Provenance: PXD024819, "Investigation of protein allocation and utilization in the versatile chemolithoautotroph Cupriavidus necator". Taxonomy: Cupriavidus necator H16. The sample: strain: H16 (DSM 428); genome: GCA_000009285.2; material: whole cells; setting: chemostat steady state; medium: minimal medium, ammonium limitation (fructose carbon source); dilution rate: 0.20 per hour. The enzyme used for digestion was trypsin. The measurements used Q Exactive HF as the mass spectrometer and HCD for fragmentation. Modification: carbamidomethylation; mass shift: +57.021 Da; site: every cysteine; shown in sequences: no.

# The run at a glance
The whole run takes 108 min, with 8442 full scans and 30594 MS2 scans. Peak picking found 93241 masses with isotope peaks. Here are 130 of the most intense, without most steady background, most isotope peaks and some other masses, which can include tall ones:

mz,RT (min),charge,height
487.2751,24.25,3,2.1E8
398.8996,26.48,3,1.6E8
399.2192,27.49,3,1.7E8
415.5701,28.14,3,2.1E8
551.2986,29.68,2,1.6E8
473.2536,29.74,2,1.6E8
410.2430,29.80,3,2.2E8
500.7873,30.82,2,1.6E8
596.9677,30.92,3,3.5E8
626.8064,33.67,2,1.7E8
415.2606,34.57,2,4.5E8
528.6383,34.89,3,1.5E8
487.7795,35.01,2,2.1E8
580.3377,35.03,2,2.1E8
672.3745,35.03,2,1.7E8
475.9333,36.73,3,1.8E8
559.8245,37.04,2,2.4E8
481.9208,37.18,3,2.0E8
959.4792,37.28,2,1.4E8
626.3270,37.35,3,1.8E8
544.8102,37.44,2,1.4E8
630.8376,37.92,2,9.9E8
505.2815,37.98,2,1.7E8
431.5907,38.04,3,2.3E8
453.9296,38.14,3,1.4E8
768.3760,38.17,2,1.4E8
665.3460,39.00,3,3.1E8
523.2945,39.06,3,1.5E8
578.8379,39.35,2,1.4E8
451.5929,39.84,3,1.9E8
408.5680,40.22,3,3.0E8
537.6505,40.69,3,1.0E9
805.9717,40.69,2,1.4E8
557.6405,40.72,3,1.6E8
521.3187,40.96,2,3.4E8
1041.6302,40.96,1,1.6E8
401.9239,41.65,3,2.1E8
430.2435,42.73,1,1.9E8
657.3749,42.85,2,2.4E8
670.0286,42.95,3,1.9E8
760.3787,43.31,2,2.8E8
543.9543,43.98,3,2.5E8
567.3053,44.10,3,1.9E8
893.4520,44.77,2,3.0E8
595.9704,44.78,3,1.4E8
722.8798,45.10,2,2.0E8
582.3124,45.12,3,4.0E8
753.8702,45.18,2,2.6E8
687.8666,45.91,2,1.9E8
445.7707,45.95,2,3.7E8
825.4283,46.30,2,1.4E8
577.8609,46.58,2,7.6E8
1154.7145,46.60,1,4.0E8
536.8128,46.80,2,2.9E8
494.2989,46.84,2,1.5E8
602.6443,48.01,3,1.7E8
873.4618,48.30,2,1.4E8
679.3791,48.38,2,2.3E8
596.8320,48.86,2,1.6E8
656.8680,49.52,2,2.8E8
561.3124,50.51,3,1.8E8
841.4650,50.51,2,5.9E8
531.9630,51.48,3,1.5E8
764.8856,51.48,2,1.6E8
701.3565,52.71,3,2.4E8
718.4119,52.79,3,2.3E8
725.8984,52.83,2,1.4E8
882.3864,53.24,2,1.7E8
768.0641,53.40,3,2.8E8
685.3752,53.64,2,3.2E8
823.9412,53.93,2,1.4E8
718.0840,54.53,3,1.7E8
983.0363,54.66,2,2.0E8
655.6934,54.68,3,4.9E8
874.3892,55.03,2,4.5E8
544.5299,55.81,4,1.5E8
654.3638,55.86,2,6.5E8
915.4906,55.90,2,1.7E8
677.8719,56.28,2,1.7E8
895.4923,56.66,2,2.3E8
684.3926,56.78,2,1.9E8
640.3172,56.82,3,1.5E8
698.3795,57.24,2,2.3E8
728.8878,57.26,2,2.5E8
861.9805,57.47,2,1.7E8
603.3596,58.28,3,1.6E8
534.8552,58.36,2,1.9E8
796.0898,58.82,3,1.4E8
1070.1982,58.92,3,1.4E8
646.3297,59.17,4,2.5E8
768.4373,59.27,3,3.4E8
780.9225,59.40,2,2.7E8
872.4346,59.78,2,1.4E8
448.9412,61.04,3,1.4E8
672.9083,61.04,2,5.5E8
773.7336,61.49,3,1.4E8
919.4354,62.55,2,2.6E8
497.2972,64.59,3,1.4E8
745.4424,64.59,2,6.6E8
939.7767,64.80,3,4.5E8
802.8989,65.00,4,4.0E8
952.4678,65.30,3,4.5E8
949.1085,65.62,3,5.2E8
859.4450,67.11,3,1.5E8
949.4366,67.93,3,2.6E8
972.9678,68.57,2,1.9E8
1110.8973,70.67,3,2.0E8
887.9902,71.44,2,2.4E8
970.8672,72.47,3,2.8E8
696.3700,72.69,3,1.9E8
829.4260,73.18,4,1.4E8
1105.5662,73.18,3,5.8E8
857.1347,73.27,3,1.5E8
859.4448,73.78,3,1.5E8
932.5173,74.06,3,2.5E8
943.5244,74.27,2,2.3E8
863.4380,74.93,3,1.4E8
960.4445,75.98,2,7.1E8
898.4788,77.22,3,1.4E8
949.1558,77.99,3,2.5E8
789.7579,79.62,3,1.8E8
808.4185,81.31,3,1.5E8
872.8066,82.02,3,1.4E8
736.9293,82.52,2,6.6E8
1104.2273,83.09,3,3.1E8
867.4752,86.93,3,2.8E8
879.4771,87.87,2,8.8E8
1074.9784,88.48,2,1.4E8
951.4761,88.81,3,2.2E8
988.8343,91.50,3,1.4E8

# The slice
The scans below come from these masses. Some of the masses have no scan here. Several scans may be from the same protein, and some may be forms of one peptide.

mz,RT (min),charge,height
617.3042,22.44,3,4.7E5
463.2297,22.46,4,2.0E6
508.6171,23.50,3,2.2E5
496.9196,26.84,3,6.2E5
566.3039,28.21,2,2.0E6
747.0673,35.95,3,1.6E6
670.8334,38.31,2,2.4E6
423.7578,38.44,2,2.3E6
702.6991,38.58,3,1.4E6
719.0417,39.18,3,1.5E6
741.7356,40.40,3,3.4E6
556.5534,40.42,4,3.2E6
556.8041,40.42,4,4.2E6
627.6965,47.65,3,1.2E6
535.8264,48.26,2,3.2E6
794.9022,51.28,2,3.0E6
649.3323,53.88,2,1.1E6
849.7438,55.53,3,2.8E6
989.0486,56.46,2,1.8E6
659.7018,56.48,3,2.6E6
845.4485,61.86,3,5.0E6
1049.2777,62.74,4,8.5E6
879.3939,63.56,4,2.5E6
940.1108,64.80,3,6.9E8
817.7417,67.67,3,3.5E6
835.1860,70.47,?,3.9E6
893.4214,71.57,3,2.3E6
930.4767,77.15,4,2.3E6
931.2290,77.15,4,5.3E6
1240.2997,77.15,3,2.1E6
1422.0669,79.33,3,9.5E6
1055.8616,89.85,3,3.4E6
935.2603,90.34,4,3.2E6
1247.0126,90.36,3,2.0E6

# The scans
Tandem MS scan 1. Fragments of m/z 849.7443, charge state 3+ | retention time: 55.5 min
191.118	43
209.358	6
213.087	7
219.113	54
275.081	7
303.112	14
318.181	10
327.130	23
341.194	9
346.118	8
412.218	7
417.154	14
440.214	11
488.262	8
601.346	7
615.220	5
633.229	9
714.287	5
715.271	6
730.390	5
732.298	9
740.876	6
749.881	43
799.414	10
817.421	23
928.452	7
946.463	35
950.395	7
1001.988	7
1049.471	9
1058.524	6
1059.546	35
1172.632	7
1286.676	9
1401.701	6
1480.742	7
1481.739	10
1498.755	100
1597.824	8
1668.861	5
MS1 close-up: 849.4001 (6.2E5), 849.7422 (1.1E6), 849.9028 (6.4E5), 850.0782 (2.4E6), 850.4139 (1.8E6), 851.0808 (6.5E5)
Matches:
1) AFVSENCAAVPDNLLESELFGHK, 0.99
Protein: Hydrogenase transcriptional regulatory protein HoxA (hoxA, P29267)
What each peak is:
191.118	a_2
213.087	PD internal
219.113	b_2
275.081	NC internal
303.112	CAA internal
318.181	b_3
327.130	PDN internal
341.194	y_3
346.118	NCA internal
417.154	NCAA internal
440.214	PDNL internal
488.262	y_4
601.346	y_5
730.390	y_6
740.876	y_13-H2O++
749.881	y_13++
799.414	y_14++
817.421	y_7
928.452	y_8-H2O
946.463	y_8
950.395	b_9
1049.471	b_10
1059.546	y_9
1172.632	y_10
1286.676	y_11
1401.701	y_12
1480.742	y_13-H2O
1481.739	y_13-NH3
1498.755	y_13
1597.824	y_14
1668.861	y_15

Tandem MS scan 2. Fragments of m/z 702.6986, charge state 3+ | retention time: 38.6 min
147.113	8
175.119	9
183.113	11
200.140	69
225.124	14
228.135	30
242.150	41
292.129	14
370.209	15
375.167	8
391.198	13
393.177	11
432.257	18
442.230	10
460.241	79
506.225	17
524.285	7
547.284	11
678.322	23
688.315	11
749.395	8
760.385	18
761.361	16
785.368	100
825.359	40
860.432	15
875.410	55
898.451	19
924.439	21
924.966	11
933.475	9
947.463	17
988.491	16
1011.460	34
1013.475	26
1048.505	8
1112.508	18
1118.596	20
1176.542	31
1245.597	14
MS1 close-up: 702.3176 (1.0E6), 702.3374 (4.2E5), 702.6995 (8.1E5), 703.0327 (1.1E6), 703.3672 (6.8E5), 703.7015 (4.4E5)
Matches:
1) LQQIAGHIADALN[Deamidated]GSGVPTDK, 0.90
Protein: Glycine--tRNA ligase beta subunit (glyS, Q0KEA0)
What each peak is:
147.113	y_1
225.124	b_2-NH3
242.150	b_2
370.209	b_3
442.230	y_4-H2O
460.241	y_4
524.285	b_10++
760.385	y_8
860.432	y_18-NH3++
875.410	y_9
988.491	y_10
1118.596	b_11
1245.597	y_13

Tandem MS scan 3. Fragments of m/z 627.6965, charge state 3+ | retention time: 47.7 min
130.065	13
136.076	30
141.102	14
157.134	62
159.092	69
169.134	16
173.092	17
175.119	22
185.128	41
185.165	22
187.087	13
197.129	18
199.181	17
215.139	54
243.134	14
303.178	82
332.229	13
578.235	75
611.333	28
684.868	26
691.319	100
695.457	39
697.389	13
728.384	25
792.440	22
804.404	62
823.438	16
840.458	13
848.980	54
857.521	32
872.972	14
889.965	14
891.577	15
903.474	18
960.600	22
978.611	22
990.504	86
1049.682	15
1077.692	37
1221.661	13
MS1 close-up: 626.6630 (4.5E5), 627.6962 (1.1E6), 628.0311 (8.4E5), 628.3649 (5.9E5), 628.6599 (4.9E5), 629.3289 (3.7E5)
Matches:
1) ALLLRQPVSVILCDQR, 0.99
Protein: Hydrogenase transcriptional regulatory protein HoxA (hoxA, P29267)
What each peak is:
157.134	a_2
169.134	PV-CO internal
175.119	y_1
185.128	b_2
197.129	PV internal
303.178	y_2
578.235	y_4
691.319	y_5
695.457	b_6
792.440	y_13++
804.404	y_6
848.980	y_14++
891.577	b_8
903.474	y_7
960.600	b_9-H2O
978.611	b_9
990.504	y_8

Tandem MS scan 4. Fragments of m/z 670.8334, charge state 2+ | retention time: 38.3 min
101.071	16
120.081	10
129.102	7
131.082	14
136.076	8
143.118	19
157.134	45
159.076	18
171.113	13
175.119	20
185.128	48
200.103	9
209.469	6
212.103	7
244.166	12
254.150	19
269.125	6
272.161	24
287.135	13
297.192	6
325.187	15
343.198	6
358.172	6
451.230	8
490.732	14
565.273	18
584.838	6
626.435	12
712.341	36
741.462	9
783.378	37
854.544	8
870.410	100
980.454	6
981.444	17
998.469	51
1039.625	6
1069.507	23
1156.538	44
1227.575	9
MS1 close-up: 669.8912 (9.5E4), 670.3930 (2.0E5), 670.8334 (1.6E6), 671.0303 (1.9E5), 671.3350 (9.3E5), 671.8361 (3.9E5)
Matches:
1) LASAQSAFNFER, 0.99
Protein: Hydrogenase transcriptional regulatory protein HoxA (hoxA, P29267)
What each peak is:
101.071	Q immonium
120.081	F immonium
131.082	AS-CO internal
157.134	a_2
159.076	AS internal
175.119	y_1
185.128	b_2
200.103	AQ internal
244.166	a_3
254.150	b_3-H2O
272.161	b_3
287.135	y_2-NH3
325.187	b_4-H2O
343.198	b_4
358.172	ASAQ internal
451.230	y_3
490.732	y_8-H2O++
565.273	y_4
712.341	y_5
783.378	y_6
870.410	y_7
980.454	y_8-H2O
981.444	y_8-NH3
998.469	y_8
1069.507	y_9
1156.538	y_10
1227.575	y_11
Likely interfering peptide: AVENALDIRIPK (2+, m/z 669.89): b_2 171.113, y_5 626.435, y_6 741.462, y_7 854.544, y_9 1039.625

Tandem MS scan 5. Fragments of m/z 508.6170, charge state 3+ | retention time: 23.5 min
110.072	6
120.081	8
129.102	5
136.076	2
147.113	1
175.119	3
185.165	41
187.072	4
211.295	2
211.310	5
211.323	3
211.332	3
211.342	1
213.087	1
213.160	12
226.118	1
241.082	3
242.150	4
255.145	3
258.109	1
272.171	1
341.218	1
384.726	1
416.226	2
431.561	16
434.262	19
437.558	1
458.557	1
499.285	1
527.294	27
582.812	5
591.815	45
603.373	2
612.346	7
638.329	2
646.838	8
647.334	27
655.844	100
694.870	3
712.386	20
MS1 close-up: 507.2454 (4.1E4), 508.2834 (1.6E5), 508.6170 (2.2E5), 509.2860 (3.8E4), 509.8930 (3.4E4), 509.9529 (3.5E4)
Matches:
1) VLQEGEVRPVGSPR isolated at M+1, 0.99
Protein: Hydrogenase transcriptional regulatory protein HoxA (hoxA, P29267)
What each peak is:
175.119	y_1
185.165	a_2
187.072	EG internal
213.160	b_2
242.150	LQ internal
255.145	y_2-NH3
258.109	QE internal
272.171	y_2
341.218	b_3
384.726	y_7++
416.226	y_4
434.262	y_8++
527.294	y_10++
591.815	y_11++
612.346	y_6
646.838	y_12-H2O++
647.334	y_12-NH3++
655.844	y_12++
712.386	y_13++

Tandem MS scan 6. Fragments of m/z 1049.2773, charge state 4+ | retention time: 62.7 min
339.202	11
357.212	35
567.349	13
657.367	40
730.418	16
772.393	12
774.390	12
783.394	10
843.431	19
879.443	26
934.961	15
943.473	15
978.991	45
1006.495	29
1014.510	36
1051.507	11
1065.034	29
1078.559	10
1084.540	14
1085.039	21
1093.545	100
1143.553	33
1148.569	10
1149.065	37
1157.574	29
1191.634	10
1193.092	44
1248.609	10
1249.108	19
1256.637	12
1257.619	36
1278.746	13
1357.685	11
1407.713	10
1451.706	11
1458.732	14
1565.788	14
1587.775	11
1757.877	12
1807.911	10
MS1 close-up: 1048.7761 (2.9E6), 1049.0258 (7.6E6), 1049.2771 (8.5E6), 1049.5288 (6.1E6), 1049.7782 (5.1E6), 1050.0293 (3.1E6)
Matches:
1) DKIPLYGSGFLTDGTLEAQGTAAQGLETTLHYADGLTNPR isolated at M+2, 0.99
Protein: ABC transporter permease (H16_A1414, Q0KBS2)
What each peak is:
339.202	b_3-H2O
357.212	b_3
567.349	b_5
657.367	y_6
730.418	b_6
772.393	y_7
774.390	b_15-H2O++
783.394	b_15++
843.431	y_8
879.443	y_16++
934.961	y_17-NH3++
943.473	y_17++
978.991	y_18++
1006.495	y_9
1014.510	y_19++
1065.034	y_20++
1078.559	b_10
1084.540	y_21-H2O++
1085.039	y_21-NH3++
1093.545	y_21++
1143.553	y_10
1148.569	y_22-H2O++
1149.065	y_22-NH3++
1157.574	y_22++
1191.634	b_11
1193.092	y_23++
1248.609	y_24-H2O++
1249.108	y_24-NH3++
1256.637	y_11
1257.619	y_24++
1357.685	y_12
1407.713	b_13
1458.732	y_13
1565.788	b_15
1587.775	y_14
1757.877	y_16
1807.911	b_17

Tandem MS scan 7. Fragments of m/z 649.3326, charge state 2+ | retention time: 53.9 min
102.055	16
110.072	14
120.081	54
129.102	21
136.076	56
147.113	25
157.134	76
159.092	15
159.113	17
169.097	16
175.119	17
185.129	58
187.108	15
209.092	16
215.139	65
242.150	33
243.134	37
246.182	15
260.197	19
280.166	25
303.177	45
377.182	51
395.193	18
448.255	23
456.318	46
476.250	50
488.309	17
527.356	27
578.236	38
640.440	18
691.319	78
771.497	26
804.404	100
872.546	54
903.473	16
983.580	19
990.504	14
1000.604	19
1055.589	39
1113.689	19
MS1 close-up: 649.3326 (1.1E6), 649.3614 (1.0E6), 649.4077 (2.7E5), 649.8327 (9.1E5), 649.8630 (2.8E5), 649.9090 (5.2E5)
Relative to scan 3, the neutral mass is about 583.42 Da lighter. Shared peaks include that scan's y_1, y_2, y_4, y_5, y_6, y_7 and y_8. Moved by the same mass: that scan's b_9 to 395.193 (b_4 here).
Matches:
1) [Gln->pyro-Glu]-QPVSVILCDQR, 0.99
Protein: Hydrogenase transcriptional regulatory protein HoxA (hoxA, P29267)
What each peak is:
175.119	y_1
209.092	b_2
280.166	a_3
303.177	y_2
377.182	b_4-H2O
395.193	b_4
476.250	b_5-H2O
578.236	y_4
691.319	y_5
804.404	y_6
903.473	y_7
990.504	y_8
Likely interfering peptide: AILQTGLIVELK (2+, m/z 649.41): y_1 147.113, b_2 185.129, y_2 260.197, y_4 488.309, y_7 771.497, y_8 872.546, y_9 1000.604, y_10 1113.689

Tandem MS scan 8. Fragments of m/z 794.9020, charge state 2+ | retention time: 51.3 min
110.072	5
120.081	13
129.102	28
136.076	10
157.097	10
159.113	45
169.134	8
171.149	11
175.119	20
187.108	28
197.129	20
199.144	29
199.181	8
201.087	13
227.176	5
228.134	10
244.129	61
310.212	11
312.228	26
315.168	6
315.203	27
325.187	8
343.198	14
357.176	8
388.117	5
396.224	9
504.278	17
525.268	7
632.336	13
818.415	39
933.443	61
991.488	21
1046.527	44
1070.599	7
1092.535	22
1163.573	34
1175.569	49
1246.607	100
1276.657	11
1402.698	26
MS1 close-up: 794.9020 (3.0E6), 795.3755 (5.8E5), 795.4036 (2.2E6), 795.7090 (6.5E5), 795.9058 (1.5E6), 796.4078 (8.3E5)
Matches:
1) SVGVAEIDWQSLER, 0.99
Protein: Glycine--tRNA ligase beta subunit (glyS, Q0KEA0)
What each peak is:
129.102	VG-CO internal
157.097	VG internal
159.113	a_2
175.119	y_1
187.108	b_2
201.087	AE internal
228.134	GVA internal
244.129	b_3
315.203	a_4
325.187	b_4-H2O
343.198	b_4
357.176	GVAE internal
396.224	b_5-H2O
504.278	y_4
525.268	b_6-H2O
632.336	y_5
818.415	y_6
933.443	y_7
1046.527	y_8
1175.569	y_9
1246.607	y_10
1402.698	y_12
Likely interfering peptide: VVLIATGSEVEIAMR (2+, m/z 794.44): b_2 199.144, b_3 312.228, y_9 991.488, y_10 1092.535, y_11 1163.573, y_12 1276.657

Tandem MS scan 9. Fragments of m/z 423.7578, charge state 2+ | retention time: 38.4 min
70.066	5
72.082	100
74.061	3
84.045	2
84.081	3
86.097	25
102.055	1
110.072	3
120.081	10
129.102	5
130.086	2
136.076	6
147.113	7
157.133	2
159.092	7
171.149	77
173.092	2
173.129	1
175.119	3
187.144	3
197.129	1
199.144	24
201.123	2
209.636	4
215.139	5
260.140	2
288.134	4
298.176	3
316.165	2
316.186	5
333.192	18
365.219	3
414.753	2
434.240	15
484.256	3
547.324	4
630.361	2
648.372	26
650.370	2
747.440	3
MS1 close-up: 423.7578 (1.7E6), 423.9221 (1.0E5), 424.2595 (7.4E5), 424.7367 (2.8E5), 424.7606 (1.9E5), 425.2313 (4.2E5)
Matches:
1) VVTLTWK, 0.99
Protein: ABC transporter permease (H16_A1414, Q0KBS2)
What each peak is:
72.082	V immonium
74.061	T immonium
84.081	K-NH3 immonium
86.097	L/I immonium
129.102	y_1-H2O
130.086	y_1-NH3
147.113	y_1
159.092	W immonium
171.149	a_2
173.129	VT-CO internal
187.144	TL-CO internal
197.129	TL-H2O internal
199.144	b_2
201.123	VT internal
215.139	TL internal
260.140	TW-CO internal
288.134	TW internal
298.176	TLT-H2O internal
316.165	y_2-NH3
316.186	TLT internal
333.192	y_2
365.219	y_6-H2O++
414.753	p-H2O++
434.240	y_3
547.324	y_4
630.361	y_5-H2O
648.372	y_5
747.440	y_6

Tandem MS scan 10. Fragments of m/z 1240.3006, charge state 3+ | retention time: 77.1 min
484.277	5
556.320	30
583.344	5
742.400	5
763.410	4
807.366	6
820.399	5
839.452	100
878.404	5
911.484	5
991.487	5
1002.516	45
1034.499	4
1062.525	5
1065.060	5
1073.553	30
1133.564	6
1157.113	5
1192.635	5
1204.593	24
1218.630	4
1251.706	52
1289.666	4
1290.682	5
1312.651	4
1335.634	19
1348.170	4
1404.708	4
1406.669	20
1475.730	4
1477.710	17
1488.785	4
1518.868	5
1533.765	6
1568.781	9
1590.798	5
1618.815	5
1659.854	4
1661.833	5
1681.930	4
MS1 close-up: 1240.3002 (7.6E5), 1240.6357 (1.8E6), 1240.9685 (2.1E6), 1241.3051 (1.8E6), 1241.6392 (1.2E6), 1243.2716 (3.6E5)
Matches:
1) LLEQVAQELARPGLYFGGDALAAMMAYPWPGNIR, 0.99
Protein: Hydrogenase transcriptional regulatory protein HoxA (hoxA, P29267)
What each peak is:
484.277	b_4
556.320	y_5
583.344	b_5
742.400	y_6
839.452	y_7
911.484	b_8
1002.516	y_8
1065.060	b_20++
1073.553	y_9
1157.113	b_22++
1192.635	b_23++
1204.593	y_10
1251.706	b_11
1312.651	y_24++
1335.634	y_11
1348.170	y_25++
1404.708	y_26++
1406.669	y_12
1477.710	y_13
1518.868	b_14
1568.781	y_29++
1590.798	y_14
1661.833	y_15
1681.930	b_15

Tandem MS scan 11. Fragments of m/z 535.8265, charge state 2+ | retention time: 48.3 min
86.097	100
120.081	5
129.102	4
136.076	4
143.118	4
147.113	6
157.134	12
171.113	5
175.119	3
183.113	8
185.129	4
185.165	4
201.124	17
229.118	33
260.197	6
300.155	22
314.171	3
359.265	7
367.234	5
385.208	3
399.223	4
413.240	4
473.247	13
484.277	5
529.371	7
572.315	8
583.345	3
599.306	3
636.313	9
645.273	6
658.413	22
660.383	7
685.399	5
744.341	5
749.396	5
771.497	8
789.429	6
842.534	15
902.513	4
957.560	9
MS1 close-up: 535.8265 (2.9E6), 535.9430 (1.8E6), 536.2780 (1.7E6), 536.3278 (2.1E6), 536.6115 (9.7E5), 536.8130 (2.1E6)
Matches:
1) LDAIEAVVLK, 0.99
Protein: Hydrogenase transcriptional regulatory protein HoxA (hoxA, P29267)
What each peak is:
86.097	L/I immonium
129.102	y_1-H2O
143.118	AV-CO internal
147.113	y_1
157.134	AI-CO internal
171.113	AV internal
185.129	AI internal
201.124	a_2
229.118	b_2
260.197	y_2
300.155	b_3
314.171	AIE internal
359.265	y_3
385.208	AIEA internal
399.223	EAVV internal
413.240	b_4
529.371	y_5
658.413	y_6
771.497	y_7
842.534	y_8
957.560	y_9
Likely interfering peptide: VSDIDDVILVGGM[Oxidation]TR (3+, m/z 535.94): y_1 175.119, y_6 636.313, b_6 645.273, b_7 744.341, y_7 749.396

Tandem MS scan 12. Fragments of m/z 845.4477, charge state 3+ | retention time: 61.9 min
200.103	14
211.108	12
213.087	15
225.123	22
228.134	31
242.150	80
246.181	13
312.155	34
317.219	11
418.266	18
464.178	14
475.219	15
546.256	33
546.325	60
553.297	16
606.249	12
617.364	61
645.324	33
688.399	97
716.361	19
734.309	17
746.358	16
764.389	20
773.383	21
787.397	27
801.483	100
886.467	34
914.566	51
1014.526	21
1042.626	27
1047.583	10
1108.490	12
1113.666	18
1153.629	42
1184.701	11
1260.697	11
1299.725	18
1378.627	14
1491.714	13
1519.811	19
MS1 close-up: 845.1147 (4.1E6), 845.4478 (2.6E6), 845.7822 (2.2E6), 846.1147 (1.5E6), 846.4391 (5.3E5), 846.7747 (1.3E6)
Matches:
1) LQPDVYAVQGYDAAQLLAAGATAVK isolated at M+1, 0.99
Protein: ABC transporter permease (H16_A1414, Q0KBS2)
What each peak is:
200.103	AQ internal
213.087	PD internal
225.123	b_2-NH3
228.134	VQ internal
242.150	b_2
246.181	y_2
312.155	PDV internal
317.219	y_3
418.266	y_4
464.178	QGYD internal
475.219	PDVY internal
546.256	PDVYA internal
546.325	y_6
553.297	b_5
617.364	y_7
645.324	PDVYAV internal
688.399	y_8
716.361	b_6
787.397	b_7
801.483	y_9
886.467	b_8
914.566	y_10
1014.526	b_9
1042.626	y_11
1113.666	y_12
1184.701	y_13
1299.725	y_14
1491.714	b_14
1519.811	y_16

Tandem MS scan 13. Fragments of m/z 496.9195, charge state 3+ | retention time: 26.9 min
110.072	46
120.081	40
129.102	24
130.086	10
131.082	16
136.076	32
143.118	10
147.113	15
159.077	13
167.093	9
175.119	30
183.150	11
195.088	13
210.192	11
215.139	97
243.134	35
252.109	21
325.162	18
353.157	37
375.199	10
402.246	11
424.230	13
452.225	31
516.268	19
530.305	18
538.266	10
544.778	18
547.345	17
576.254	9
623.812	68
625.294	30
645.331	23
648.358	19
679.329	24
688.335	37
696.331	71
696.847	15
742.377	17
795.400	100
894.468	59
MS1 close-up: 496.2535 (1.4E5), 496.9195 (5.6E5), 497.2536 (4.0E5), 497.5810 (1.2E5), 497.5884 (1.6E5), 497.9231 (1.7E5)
Matches:
1) LESAGHVVASYAER, 0.99
Protein: Glycine--tRNA ligase beta subunit (glyS, Q0KEA0)
What each peak is:
110.072	H immonium
131.082	SA-CO internal
136.076	Y immonium
159.077	SA internal
167.093	GH-CO internal
175.119	y_1
195.088	GH internal
215.139	a_2
243.134	b_2
353.157	SAGH internal
375.199	y_3
516.268	y_9++
538.266	y_4
544.778	y_10++
623.812	y_12++
625.294	y_5
679.329	y_13-H2O++
688.335	y_13++
696.331	y_6
795.400	y_7
894.468	y_8
Likely interfering peptide: KQEIDAGVDGALNR (3+, m/z 495.93): y_3 402.246, y_5 530.305, y_6 645.331, b_7 742.377

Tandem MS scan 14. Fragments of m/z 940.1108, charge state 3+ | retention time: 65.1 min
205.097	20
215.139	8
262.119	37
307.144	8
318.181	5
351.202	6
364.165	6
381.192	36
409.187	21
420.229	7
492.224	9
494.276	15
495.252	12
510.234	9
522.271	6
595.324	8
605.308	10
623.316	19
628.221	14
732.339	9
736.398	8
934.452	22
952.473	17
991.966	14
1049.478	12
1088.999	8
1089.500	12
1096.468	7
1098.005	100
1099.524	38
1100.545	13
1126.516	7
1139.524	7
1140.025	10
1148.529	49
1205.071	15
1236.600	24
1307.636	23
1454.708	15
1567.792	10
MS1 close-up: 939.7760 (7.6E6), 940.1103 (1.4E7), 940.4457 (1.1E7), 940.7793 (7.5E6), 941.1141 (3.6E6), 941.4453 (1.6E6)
Matches: not identified
A peptide near this m/z would explain some peaks: GFGFITPDDGGADLFAHFSEIQGSGFK (3+, m/z 939.78): b_2 205.097, b_3 262.119, y_3 351.202, b_4 409.187, b_5 522.271, b_6 623.316, y_7 736.398, y_9 952.473, y_11 1236.600, y_12 1307.636, y_13 1454.708, y_14 1567.792

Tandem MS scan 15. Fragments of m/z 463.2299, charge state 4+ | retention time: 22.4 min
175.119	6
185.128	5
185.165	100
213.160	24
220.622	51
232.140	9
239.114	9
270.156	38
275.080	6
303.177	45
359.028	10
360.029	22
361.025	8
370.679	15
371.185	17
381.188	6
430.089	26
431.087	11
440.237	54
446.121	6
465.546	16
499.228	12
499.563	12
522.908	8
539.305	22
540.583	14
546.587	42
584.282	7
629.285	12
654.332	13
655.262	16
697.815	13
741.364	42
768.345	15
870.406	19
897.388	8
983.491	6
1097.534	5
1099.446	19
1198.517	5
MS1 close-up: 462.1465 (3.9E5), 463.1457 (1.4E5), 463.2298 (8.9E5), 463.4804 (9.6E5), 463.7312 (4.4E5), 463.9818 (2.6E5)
Matches:
1) VIAATHCNLESDVHAGR, 0.99
Protein: Hydrogenase transcriptional regulatory protein HoxA (hoxA, P29267)
What each peak is:
175.119	y_1
185.128	IA internal
185.165	a_2
213.160	b_2
220.622	y_4++
232.140	y_2
239.114	TH internal
270.156	y_5++
275.080	CN internal
303.177	y_3
371.185	y_7++
381.188	AATH internal
440.237	y_4
465.546	y_12+++
499.228	y_13+++
499.563	y_13+++ 13C
522.908	y_14+++
539.305	y_5
546.587	y_15+++
584.282	y_16+++
629.285	y_11++
654.332	y_6
697.815	y_12++
741.364	y_7
870.406	y_8
983.491	y_9
1097.534	y_10

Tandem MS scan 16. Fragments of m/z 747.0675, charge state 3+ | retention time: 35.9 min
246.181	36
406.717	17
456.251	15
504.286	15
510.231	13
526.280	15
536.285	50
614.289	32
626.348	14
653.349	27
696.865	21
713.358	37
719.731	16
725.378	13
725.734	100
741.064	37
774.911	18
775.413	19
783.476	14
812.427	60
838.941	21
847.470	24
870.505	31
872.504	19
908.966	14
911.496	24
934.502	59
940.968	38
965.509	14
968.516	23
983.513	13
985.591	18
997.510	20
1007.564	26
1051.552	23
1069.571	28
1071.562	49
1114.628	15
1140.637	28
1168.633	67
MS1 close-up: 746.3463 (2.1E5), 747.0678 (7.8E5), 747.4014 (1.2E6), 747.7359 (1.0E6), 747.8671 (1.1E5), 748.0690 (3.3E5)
Matches:
1) RDQVDVVVGTVHSGVQM[Oxidation]GIVK, 0.99
Protein: ABC transporter permease (H16_A1414, Q0KBS2)
What each peak is:
246.181	y_2
406.717	b_7++
456.251	b_8++
504.286	y_10-CH4SO++
526.280	b_10-H2O++
536.285	y_10++
614.289	b_5
653.349	b_12++
696.865	b_13++
713.358	b_6
725.378	b_14++
725.734	p-CH4SO+++
741.064	p-H2O+++
774.911	b_15++
775.413	b_15++ 13C
783.476	y_8-CH4SO
812.427	b_7
838.941	b_16++
847.470	y_8
870.505	y_9-CH4SO
911.496	b_8
934.502	y_9
940.968	b_18++
968.516	b_9
997.510	b_19++
1007.564	y_10-CH4SO
1051.552	b_10-H2O
1069.571	b_10
1071.562	y_10
1140.637	a_11
1168.633	b_11

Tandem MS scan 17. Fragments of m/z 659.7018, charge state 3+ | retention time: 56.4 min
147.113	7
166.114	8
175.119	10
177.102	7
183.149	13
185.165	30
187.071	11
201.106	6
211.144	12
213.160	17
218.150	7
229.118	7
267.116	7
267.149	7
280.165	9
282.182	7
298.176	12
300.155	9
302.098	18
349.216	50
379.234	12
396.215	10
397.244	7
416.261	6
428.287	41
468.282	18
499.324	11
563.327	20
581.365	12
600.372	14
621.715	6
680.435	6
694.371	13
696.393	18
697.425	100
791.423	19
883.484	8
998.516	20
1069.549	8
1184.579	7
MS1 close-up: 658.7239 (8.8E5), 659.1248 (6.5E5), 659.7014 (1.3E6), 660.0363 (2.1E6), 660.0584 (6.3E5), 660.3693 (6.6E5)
Matches:
1) VLPLSVALDAN[Deamidated]GEPTAPLAK, 0.98
Protein: Glycine--tRNA ligase beta subunit (glyS, Q0KEA0)
What each peak is:
147.113	y_1
183.149	LP-CO internal
185.165	a_2
187.071	DA internal
211.144	LP internal
213.160	b_2
218.150	y_2
229.118	LD internal
280.165	PLS-H2O internal
282.182	APL internal
298.176	PLS internal
300.155	ALD internal
302.098	DAN[Deamidated] internal
349.216	y_7++
397.244	PLSV internal
428.287	y_4
468.282	PLSVA internal
499.324	y_5
581.365	PLSVAL internal
600.372	y_6
680.435	b_7
697.425	y_7
883.484	y_9
998.516	y_10
1069.549	y_11
1184.579	y_12

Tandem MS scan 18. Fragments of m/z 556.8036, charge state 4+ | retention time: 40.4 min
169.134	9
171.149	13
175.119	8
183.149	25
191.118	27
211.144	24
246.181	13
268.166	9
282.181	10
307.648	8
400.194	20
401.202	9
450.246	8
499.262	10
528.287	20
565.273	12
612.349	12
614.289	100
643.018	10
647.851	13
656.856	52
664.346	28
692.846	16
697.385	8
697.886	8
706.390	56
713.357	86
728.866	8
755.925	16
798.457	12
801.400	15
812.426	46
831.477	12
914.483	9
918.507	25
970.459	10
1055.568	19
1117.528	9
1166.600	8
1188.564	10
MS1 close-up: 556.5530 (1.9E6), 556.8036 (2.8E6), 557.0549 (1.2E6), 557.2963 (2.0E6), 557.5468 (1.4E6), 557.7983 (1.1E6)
Matches:
1) RDQVDVVVGTVHSGVQMGIVK isolated at M+1, 0.99
Protein: ABC transporter permease (H16_A1414, Q0KBS2)
What each peak is:
246.181	y_2
307.648	b_5++
400.194	b_3
499.262	b_4
528.287	y_10++
614.289	b_5
647.851	y_13-H2O++
656.856	y_13++
697.385	y_14-H2O++
697.886	y_14-H2O++ 13C
706.390	y_14++
713.357	b_6
755.925	y_15++
812.426	b_7
831.477	y_8
918.507	y_9
1055.568	y_10

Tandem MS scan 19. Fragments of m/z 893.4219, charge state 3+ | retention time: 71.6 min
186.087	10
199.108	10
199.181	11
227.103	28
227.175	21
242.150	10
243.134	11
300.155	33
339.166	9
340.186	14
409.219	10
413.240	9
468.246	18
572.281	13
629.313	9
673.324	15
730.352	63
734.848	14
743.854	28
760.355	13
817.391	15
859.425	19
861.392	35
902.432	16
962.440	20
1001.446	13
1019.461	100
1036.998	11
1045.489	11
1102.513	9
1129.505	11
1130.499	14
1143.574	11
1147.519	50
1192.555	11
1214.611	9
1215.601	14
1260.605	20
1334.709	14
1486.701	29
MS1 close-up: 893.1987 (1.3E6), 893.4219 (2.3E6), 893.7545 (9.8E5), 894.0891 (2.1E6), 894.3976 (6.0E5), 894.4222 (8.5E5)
Matches:
1) ADLLTDMVGEFPELQGTMGTYYAR, 0.99
Protein: Glycine--tRNA ligase beta subunit (glyS, Q0KEA0)
What each peak is:
186.087	QG internal
199.108	PE-CO internal
199.181	LL-CO internal
227.103	PE internal
227.175	LL internal
242.150	LQ internal
243.134	EL internal
300.155	b_3
340.186	PEL internal
409.219	y_3
413.240	b_4
468.246	PELQ internal
572.281	y_4
629.313	b_6
673.324	y_5
730.352	y_6
734.848	y_13-H2O++
743.854	y_13++
760.355	b_7
817.391	y_14++
859.425	b_8
861.392	y_7
962.440	y_8
1001.446	y_9-H2O
1019.461	y_9
1045.489	b_10
1129.505	y_10-H2O
1130.499	y_10-NH3
1147.519	y_10
1192.555	b_11
1260.605	y_11
1486.701	y_13

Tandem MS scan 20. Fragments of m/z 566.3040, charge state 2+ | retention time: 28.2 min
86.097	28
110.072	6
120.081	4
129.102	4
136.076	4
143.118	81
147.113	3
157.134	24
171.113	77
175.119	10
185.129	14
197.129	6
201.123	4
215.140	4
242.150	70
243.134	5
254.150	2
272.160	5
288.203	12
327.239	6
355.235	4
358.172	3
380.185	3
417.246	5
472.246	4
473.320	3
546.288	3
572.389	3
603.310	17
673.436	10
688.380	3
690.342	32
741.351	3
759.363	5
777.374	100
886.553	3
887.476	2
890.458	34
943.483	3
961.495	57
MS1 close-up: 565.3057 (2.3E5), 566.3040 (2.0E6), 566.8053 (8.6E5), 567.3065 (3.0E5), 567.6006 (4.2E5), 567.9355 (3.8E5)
Matches:
1) AVALSSGEEIR, 0.99
Protein: Hydrogenase transcriptional regulatory protein HoxA (hoxA, P29267)
What each peak is:
86.097	L/I immonium
143.118	a_2
157.134	AL-CO internal
171.113	b_2
175.119	y_1
185.129	AL internal
201.123	LS internal
215.140	EI-CO internal
242.150	b_3
243.134	EI internal
254.150	ALS-H2O internal
272.160	ALS internal
288.203	y_2
327.239	a_4
355.235	b_4
380.185	y_7-H2O++
417.246	y_3
472.246	y_9-H2O++
546.288	y_4
603.310	y_5
690.342	y_6
759.363	y_7-H2O
777.374	y_7
890.458	y_8
943.483	y_9-H2O
961.495	y_9

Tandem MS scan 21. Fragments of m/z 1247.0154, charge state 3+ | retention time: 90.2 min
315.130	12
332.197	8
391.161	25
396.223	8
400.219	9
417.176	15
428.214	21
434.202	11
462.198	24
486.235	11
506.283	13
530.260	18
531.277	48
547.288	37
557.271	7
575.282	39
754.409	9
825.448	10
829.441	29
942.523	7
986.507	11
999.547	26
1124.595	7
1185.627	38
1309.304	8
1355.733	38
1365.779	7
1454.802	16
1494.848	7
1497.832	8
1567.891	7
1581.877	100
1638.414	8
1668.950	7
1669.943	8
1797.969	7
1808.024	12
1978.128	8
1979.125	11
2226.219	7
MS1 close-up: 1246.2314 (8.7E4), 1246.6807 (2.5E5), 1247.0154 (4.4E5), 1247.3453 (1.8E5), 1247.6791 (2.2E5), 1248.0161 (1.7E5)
Matches:
1) FAGDALPAGAVSTAVALADKLETLVGIWGIGLQPTGEK isolated at M+2, 0.90
Protein: Glycine--tRNA ligase beta subunit (glyS, Q0KEA0)
What each peak is:
315.130	AGDA internal
391.161	b_4
396.223	GLQP internal
434.202	a_5
462.198	b_5
531.277	y_5
547.288	a_6
557.271	b_6-H2O
575.282	b_6
754.409	y_7-H2O
829.441	y_8
942.523	y_9
999.547	y_10
1185.627	y_11
1355.733	y_13
1454.802	y_14
1497.832	y_30++
1567.891	y_15
1581.877	y_32++
1638.414	y_33++
1797.969	y_17

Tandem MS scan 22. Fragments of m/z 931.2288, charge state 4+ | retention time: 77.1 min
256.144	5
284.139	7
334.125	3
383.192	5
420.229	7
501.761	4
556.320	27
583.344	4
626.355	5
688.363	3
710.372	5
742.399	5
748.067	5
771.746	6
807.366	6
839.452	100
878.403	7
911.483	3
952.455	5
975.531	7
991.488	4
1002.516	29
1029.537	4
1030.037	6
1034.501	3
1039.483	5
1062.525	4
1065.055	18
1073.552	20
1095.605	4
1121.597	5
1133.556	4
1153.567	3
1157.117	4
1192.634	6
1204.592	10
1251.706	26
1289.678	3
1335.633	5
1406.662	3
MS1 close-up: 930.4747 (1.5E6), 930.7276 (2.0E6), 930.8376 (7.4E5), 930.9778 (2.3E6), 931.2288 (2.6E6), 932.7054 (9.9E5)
Matches:
1) LLEQVAQELARPGLYFGGDALAAMMAYPWPGNIR isolated at M+3, 0.90
Protein: Hydrogenase transcriptional regulatory protein HoxA (hoxA, P29267)
What each peak is:
256.144	PW-CO internal
284.139	PW internal
334.125	AMM internal
420.229	y_7++
501.761	y_8++
556.320	y_5
583.344	b_5
626.355	b_11++
742.399	y_6
839.452	y_7
911.483	b_8
1002.516	y_8
1029.537	b_19++
1030.037	b_19++ 13C
1065.055	b_20++
1073.552	y_9
1095.605	b_10
1121.597	b_21++
1157.117	b_22++
1192.634	b_23++
1204.592	y_10
1251.706	b_11
1335.633	y_11
1406.662	y_12

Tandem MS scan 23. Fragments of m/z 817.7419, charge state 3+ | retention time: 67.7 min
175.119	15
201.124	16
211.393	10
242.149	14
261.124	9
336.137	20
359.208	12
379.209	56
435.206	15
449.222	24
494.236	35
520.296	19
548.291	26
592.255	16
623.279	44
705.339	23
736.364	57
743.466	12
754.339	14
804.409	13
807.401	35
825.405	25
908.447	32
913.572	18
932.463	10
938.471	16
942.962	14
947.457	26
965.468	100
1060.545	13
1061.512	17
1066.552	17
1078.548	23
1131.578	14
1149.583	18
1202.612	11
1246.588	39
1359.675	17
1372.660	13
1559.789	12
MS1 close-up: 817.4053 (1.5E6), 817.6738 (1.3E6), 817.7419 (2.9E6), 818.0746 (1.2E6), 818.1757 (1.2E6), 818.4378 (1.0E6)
Matches:
1) VGFMLPYTGTYAALGTAIEN[Deamidated]GFR isolated at M+1, 0.65
Protein: ABC transporter permease (H16_A1414, Q0KBS2), if the peptide is right
What each peak is:
175.119	y_1
242.149	ALG internal
261.124	PY internal
336.137	GFM internal
379.209	y_3
435.206	b_4
449.222	GFML internal
494.236	y_4
520.296	a_5
548.291	b_5
623.279	y_5
736.364	y_6
807.401	y_7
908.447	y_8
942.962	y_18-H2O++
947.457	y_9-H2O
965.468	y_9
1060.545	y_10-H2O
1078.548	y_10
1131.578	y_11-H2O
1149.583	y_11
1202.612	y_12-H2O
1372.660	b_13

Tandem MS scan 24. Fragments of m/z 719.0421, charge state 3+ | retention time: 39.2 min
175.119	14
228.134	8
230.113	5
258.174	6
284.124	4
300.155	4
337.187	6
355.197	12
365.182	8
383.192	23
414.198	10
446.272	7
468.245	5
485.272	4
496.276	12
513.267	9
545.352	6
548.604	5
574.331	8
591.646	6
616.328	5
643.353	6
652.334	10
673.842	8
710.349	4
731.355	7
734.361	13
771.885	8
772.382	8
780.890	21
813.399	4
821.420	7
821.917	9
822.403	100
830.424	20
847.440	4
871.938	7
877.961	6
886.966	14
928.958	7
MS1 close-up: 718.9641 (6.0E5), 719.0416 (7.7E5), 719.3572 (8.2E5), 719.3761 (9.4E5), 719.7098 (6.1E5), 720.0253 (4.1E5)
Matches:
1) [Gln->pyro-Glu]-QATVLVVDDETRSQDALRR, 0.99
Protein: Hydrogenase transcriptional regulatory protein HoxA (hoxA, P29267)
What each peak is:
175.119	y_1
258.174	y_4++
284.124	b_3
300.155	DAL internal
355.197	a_4
365.182	b_4-H2O
383.192	b_4
496.276	b_5
616.328	y_10++
673.842	y_11++
731.355	y_12++
771.885	y_13-H2O++
772.382	y_13-NH3++
780.890	y_13++
821.420	y_14-H2O++
821.917	y_14-NH3++
830.424	y_14++
877.961	y_15-H2O++
886.966	y_15++
Likely interfering peptide: HM[Oxidation]VLAAAETHPDIPIVLHQDHGSSPAICQASIR (5+, m/z 718.36): y_4 446.272, y_5 574.331, y_6 734.361, y_7 847.440

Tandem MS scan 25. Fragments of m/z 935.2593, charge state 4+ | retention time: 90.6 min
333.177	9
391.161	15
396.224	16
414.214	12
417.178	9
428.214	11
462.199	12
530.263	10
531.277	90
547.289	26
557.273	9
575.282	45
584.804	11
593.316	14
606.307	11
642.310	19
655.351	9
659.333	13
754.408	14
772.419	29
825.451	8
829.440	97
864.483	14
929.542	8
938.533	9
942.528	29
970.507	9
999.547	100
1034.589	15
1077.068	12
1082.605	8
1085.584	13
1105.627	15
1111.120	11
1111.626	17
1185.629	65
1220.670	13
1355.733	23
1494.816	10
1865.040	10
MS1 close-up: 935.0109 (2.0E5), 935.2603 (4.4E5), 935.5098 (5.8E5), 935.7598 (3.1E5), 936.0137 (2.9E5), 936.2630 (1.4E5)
Matches:
1) FAGDALPAGAVSTAVALADKLETLVGIWGIGLQPTGEK isolated at M+1, 0.90
Protein: Glycine--tRNA ligase beta subunit (glyS, Q0KEA0)
What each peak is:
333.177	y_3
391.161	b_4
396.224	GLQP internal
414.214	GIWG internal
462.199	b_5
531.277	y_5
547.289	a_6
557.273	b_6-H2O
575.282	b_6
584.804	y_11-NH3++
593.316	y_11++
642.310	y_6-NH3
659.333	y_6
754.408	y_7-H2O
772.419	y_7
829.440	y_8
942.528	y_9
970.507	b_11
999.547	y_10
1077.068	b_23-NH3++
1085.584	b_23++
1185.629	y_11
1355.733	y_13

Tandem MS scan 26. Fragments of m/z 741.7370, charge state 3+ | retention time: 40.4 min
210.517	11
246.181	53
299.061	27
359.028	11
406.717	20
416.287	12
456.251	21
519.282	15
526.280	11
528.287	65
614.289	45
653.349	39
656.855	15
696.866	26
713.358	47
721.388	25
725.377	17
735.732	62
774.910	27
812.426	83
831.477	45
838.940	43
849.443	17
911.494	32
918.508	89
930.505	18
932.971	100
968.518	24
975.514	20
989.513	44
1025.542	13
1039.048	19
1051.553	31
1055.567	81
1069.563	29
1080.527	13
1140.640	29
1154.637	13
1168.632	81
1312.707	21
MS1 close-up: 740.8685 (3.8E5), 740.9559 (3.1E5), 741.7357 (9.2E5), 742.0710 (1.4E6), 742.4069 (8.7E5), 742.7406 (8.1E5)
Compared with scan 16, this peptide measures about 15.99 Da lighter. Recurring here: scan 16's b_10, b_11, b_12++, b_13++, b_14++, b_15++, b_16++ and y_2. Shifted by that mass, divided by the ion's charge: that scan's b_18++ to 932.971, b_19++ to 989.513, y_8 to 831.477, y_9 to 918.508, y_10 to 1055.567.
Matches:
1) RDQVDVVVGTVHSGVQMGIVK, 0.99
Protein: ABC transporter permease (H16_A1414, Q0KBS2)
What each peak is:
246.181	y_2
406.717	b_7++
416.287	y_4
456.251	b_8++
519.282	y_10-H2O++
526.280	b_10-H2O++
528.287	y_10++
614.289	b_5
653.349	b_12++
656.855	y_13++
696.866	b_13++
713.358	b_6
725.377	b_14++
735.732	p-H2O+++
774.910	b_15++
812.426	b_7
831.477	y_8
838.940	b_16++
911.494	b_8
918.508	y_9
932.971	b_18++
968.518	b_9
989.513	b_19++
1025.542	y_20-NH3++
1039.048	b_20++
1051.553	b_10-H2O
1055.567	y_10
1069.563	b_10
1140.640	a_11
1154.637	y_11
1168.632	b_11
1312.707	y_13
Likely interfering peptide: SERYPIIAITGSSGAGTTSVTR (3+, m/z 742.06): y_7 721.388, y_9 849.443, b_8 930.505, y_12 1080.527

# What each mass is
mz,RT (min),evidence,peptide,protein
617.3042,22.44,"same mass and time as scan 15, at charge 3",VIAATHCNLESDVHAGR,hoxA
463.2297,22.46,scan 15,VIAATHCNLESDVHAGR,hoxA
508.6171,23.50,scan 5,VLQEGEVRPVGSPR isolated at M+1,hoxA
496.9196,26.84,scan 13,LESAGHVVASYAER,glyS
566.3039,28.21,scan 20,AVALSSGEEIR,hoxA
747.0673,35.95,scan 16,RDQVDVVVGTVHSGVQM[Oxidation]GIVK,ABC transporter permease (Q0KBS2)
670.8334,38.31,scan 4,LASAQSAFNFER,hoxA
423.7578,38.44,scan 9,VVTLTWK,ABC transporter permease (Q0KBS2)
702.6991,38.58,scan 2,LQQIAGHIADALN[Deamidated]GSGVPTDK,glyS
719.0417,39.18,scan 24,[Gln->pyro-Glu]-QATVLVVDDETRSQDALRR,hoxA
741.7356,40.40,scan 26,RDQVDVVVGTVHSGVQMGIVK,ABC transporter permease (Q0KBS2)
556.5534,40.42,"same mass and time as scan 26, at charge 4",RDQVDVVVGTVHSGVQMGIVK,ABC transporter permease (Q0KBS2)
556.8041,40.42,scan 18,RDQVDVVVGTVHSGVQMGIVK isolated at M+1,ABC transporter permease (Q0KBS2)
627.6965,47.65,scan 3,ALLLRQPVSVILCDQR,hoxA
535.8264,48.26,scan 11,LDAIEAVVLK,hoxA
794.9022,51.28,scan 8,SVGVAEIDWQSLER,glyS
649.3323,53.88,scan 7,[Gln->pyro-Glu]-QPVSVILCDQR,hoxA
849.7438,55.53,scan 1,AFVSENCAAVPDNLLESELFGHK,hoxA
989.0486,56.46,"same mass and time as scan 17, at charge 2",VLPLSVALDAN[Deamidated]GEPTAPLAK,glyS
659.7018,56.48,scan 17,VLPLSVALDAN[Deamidated]GEPTAPLAK,glyS
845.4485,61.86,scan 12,LQPDVYAVQGYDAAQLLAAGATAVK isolated at M+1,ABC transporter permease (Q0KBS2)
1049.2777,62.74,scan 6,DKIPLYGSGFLTDGTLEAQGTAAQGLETTLHYADGLTNPR isolated at M+2,ABC transporter permease (Q0KBS2)
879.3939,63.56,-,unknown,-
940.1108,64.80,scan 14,unknown,-
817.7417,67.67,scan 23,VGFMLPYTGTYAALGTAIEN[Deamidated]GFR isolated at M+1 (uncertain),"ABC transporter permease (Q0KBS2), if the peptide is right"
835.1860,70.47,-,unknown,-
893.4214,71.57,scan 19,ADLLTDMVGEFPELQGTMGTYYAR,glyS
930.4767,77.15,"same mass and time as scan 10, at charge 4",LLEQVAQELARPGLYFGGDALAAMMAYPWPGNIR,hoxA
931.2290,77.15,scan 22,LLEQVAQELARPGLYFGGDALAAMMAYPWPGNIR isolated at M+3,hoxA
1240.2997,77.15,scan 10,LLEQVAQELARPGLYFGGDALAAMMAYPWPGNIR,hoxA
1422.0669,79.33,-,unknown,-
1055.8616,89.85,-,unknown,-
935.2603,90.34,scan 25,FAGDALPAGAVSTAVALADKLETLVGIWGIGLQPTGEK isolated at M+1,glyS
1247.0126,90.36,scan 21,FAGDALPAGAVSTAVALADKLETLVGIWGIGLQPTGEK isolated at M+2,glyS

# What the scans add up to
- Scans 1, 3, 4, 5, 7, 10, 11, 15, 20, 22 and 24: 10 peptides of Hydrogenase transcriptional regulatory protein HoxA (hoxA, P29267). These scans cover residues 5-23, 42-57, 152-163, 216-238, 280-293, 301-317, 350-383, 392-402 and 437-446 of its 482 residues.
- Scans 2, 8, 13, 17, 19, 21 and 25: 6 peptides of Glycine--tRNA ligase beta subunit (glyS, Q0KEA0). These scans cover residues 79-98, 106-119, 224-237, 381-401, 413-436 and 456-493 of its 707 residues.
- Scans 6, 9, 12, 16, 18 and 26: 4 peptides of ABC transporter permease (H16_A1414, Q0KBS2). These scans cover residues 104-124, 178-184, 257-296 and 310-334 of its 400 residues. Scan 23 may belong here too.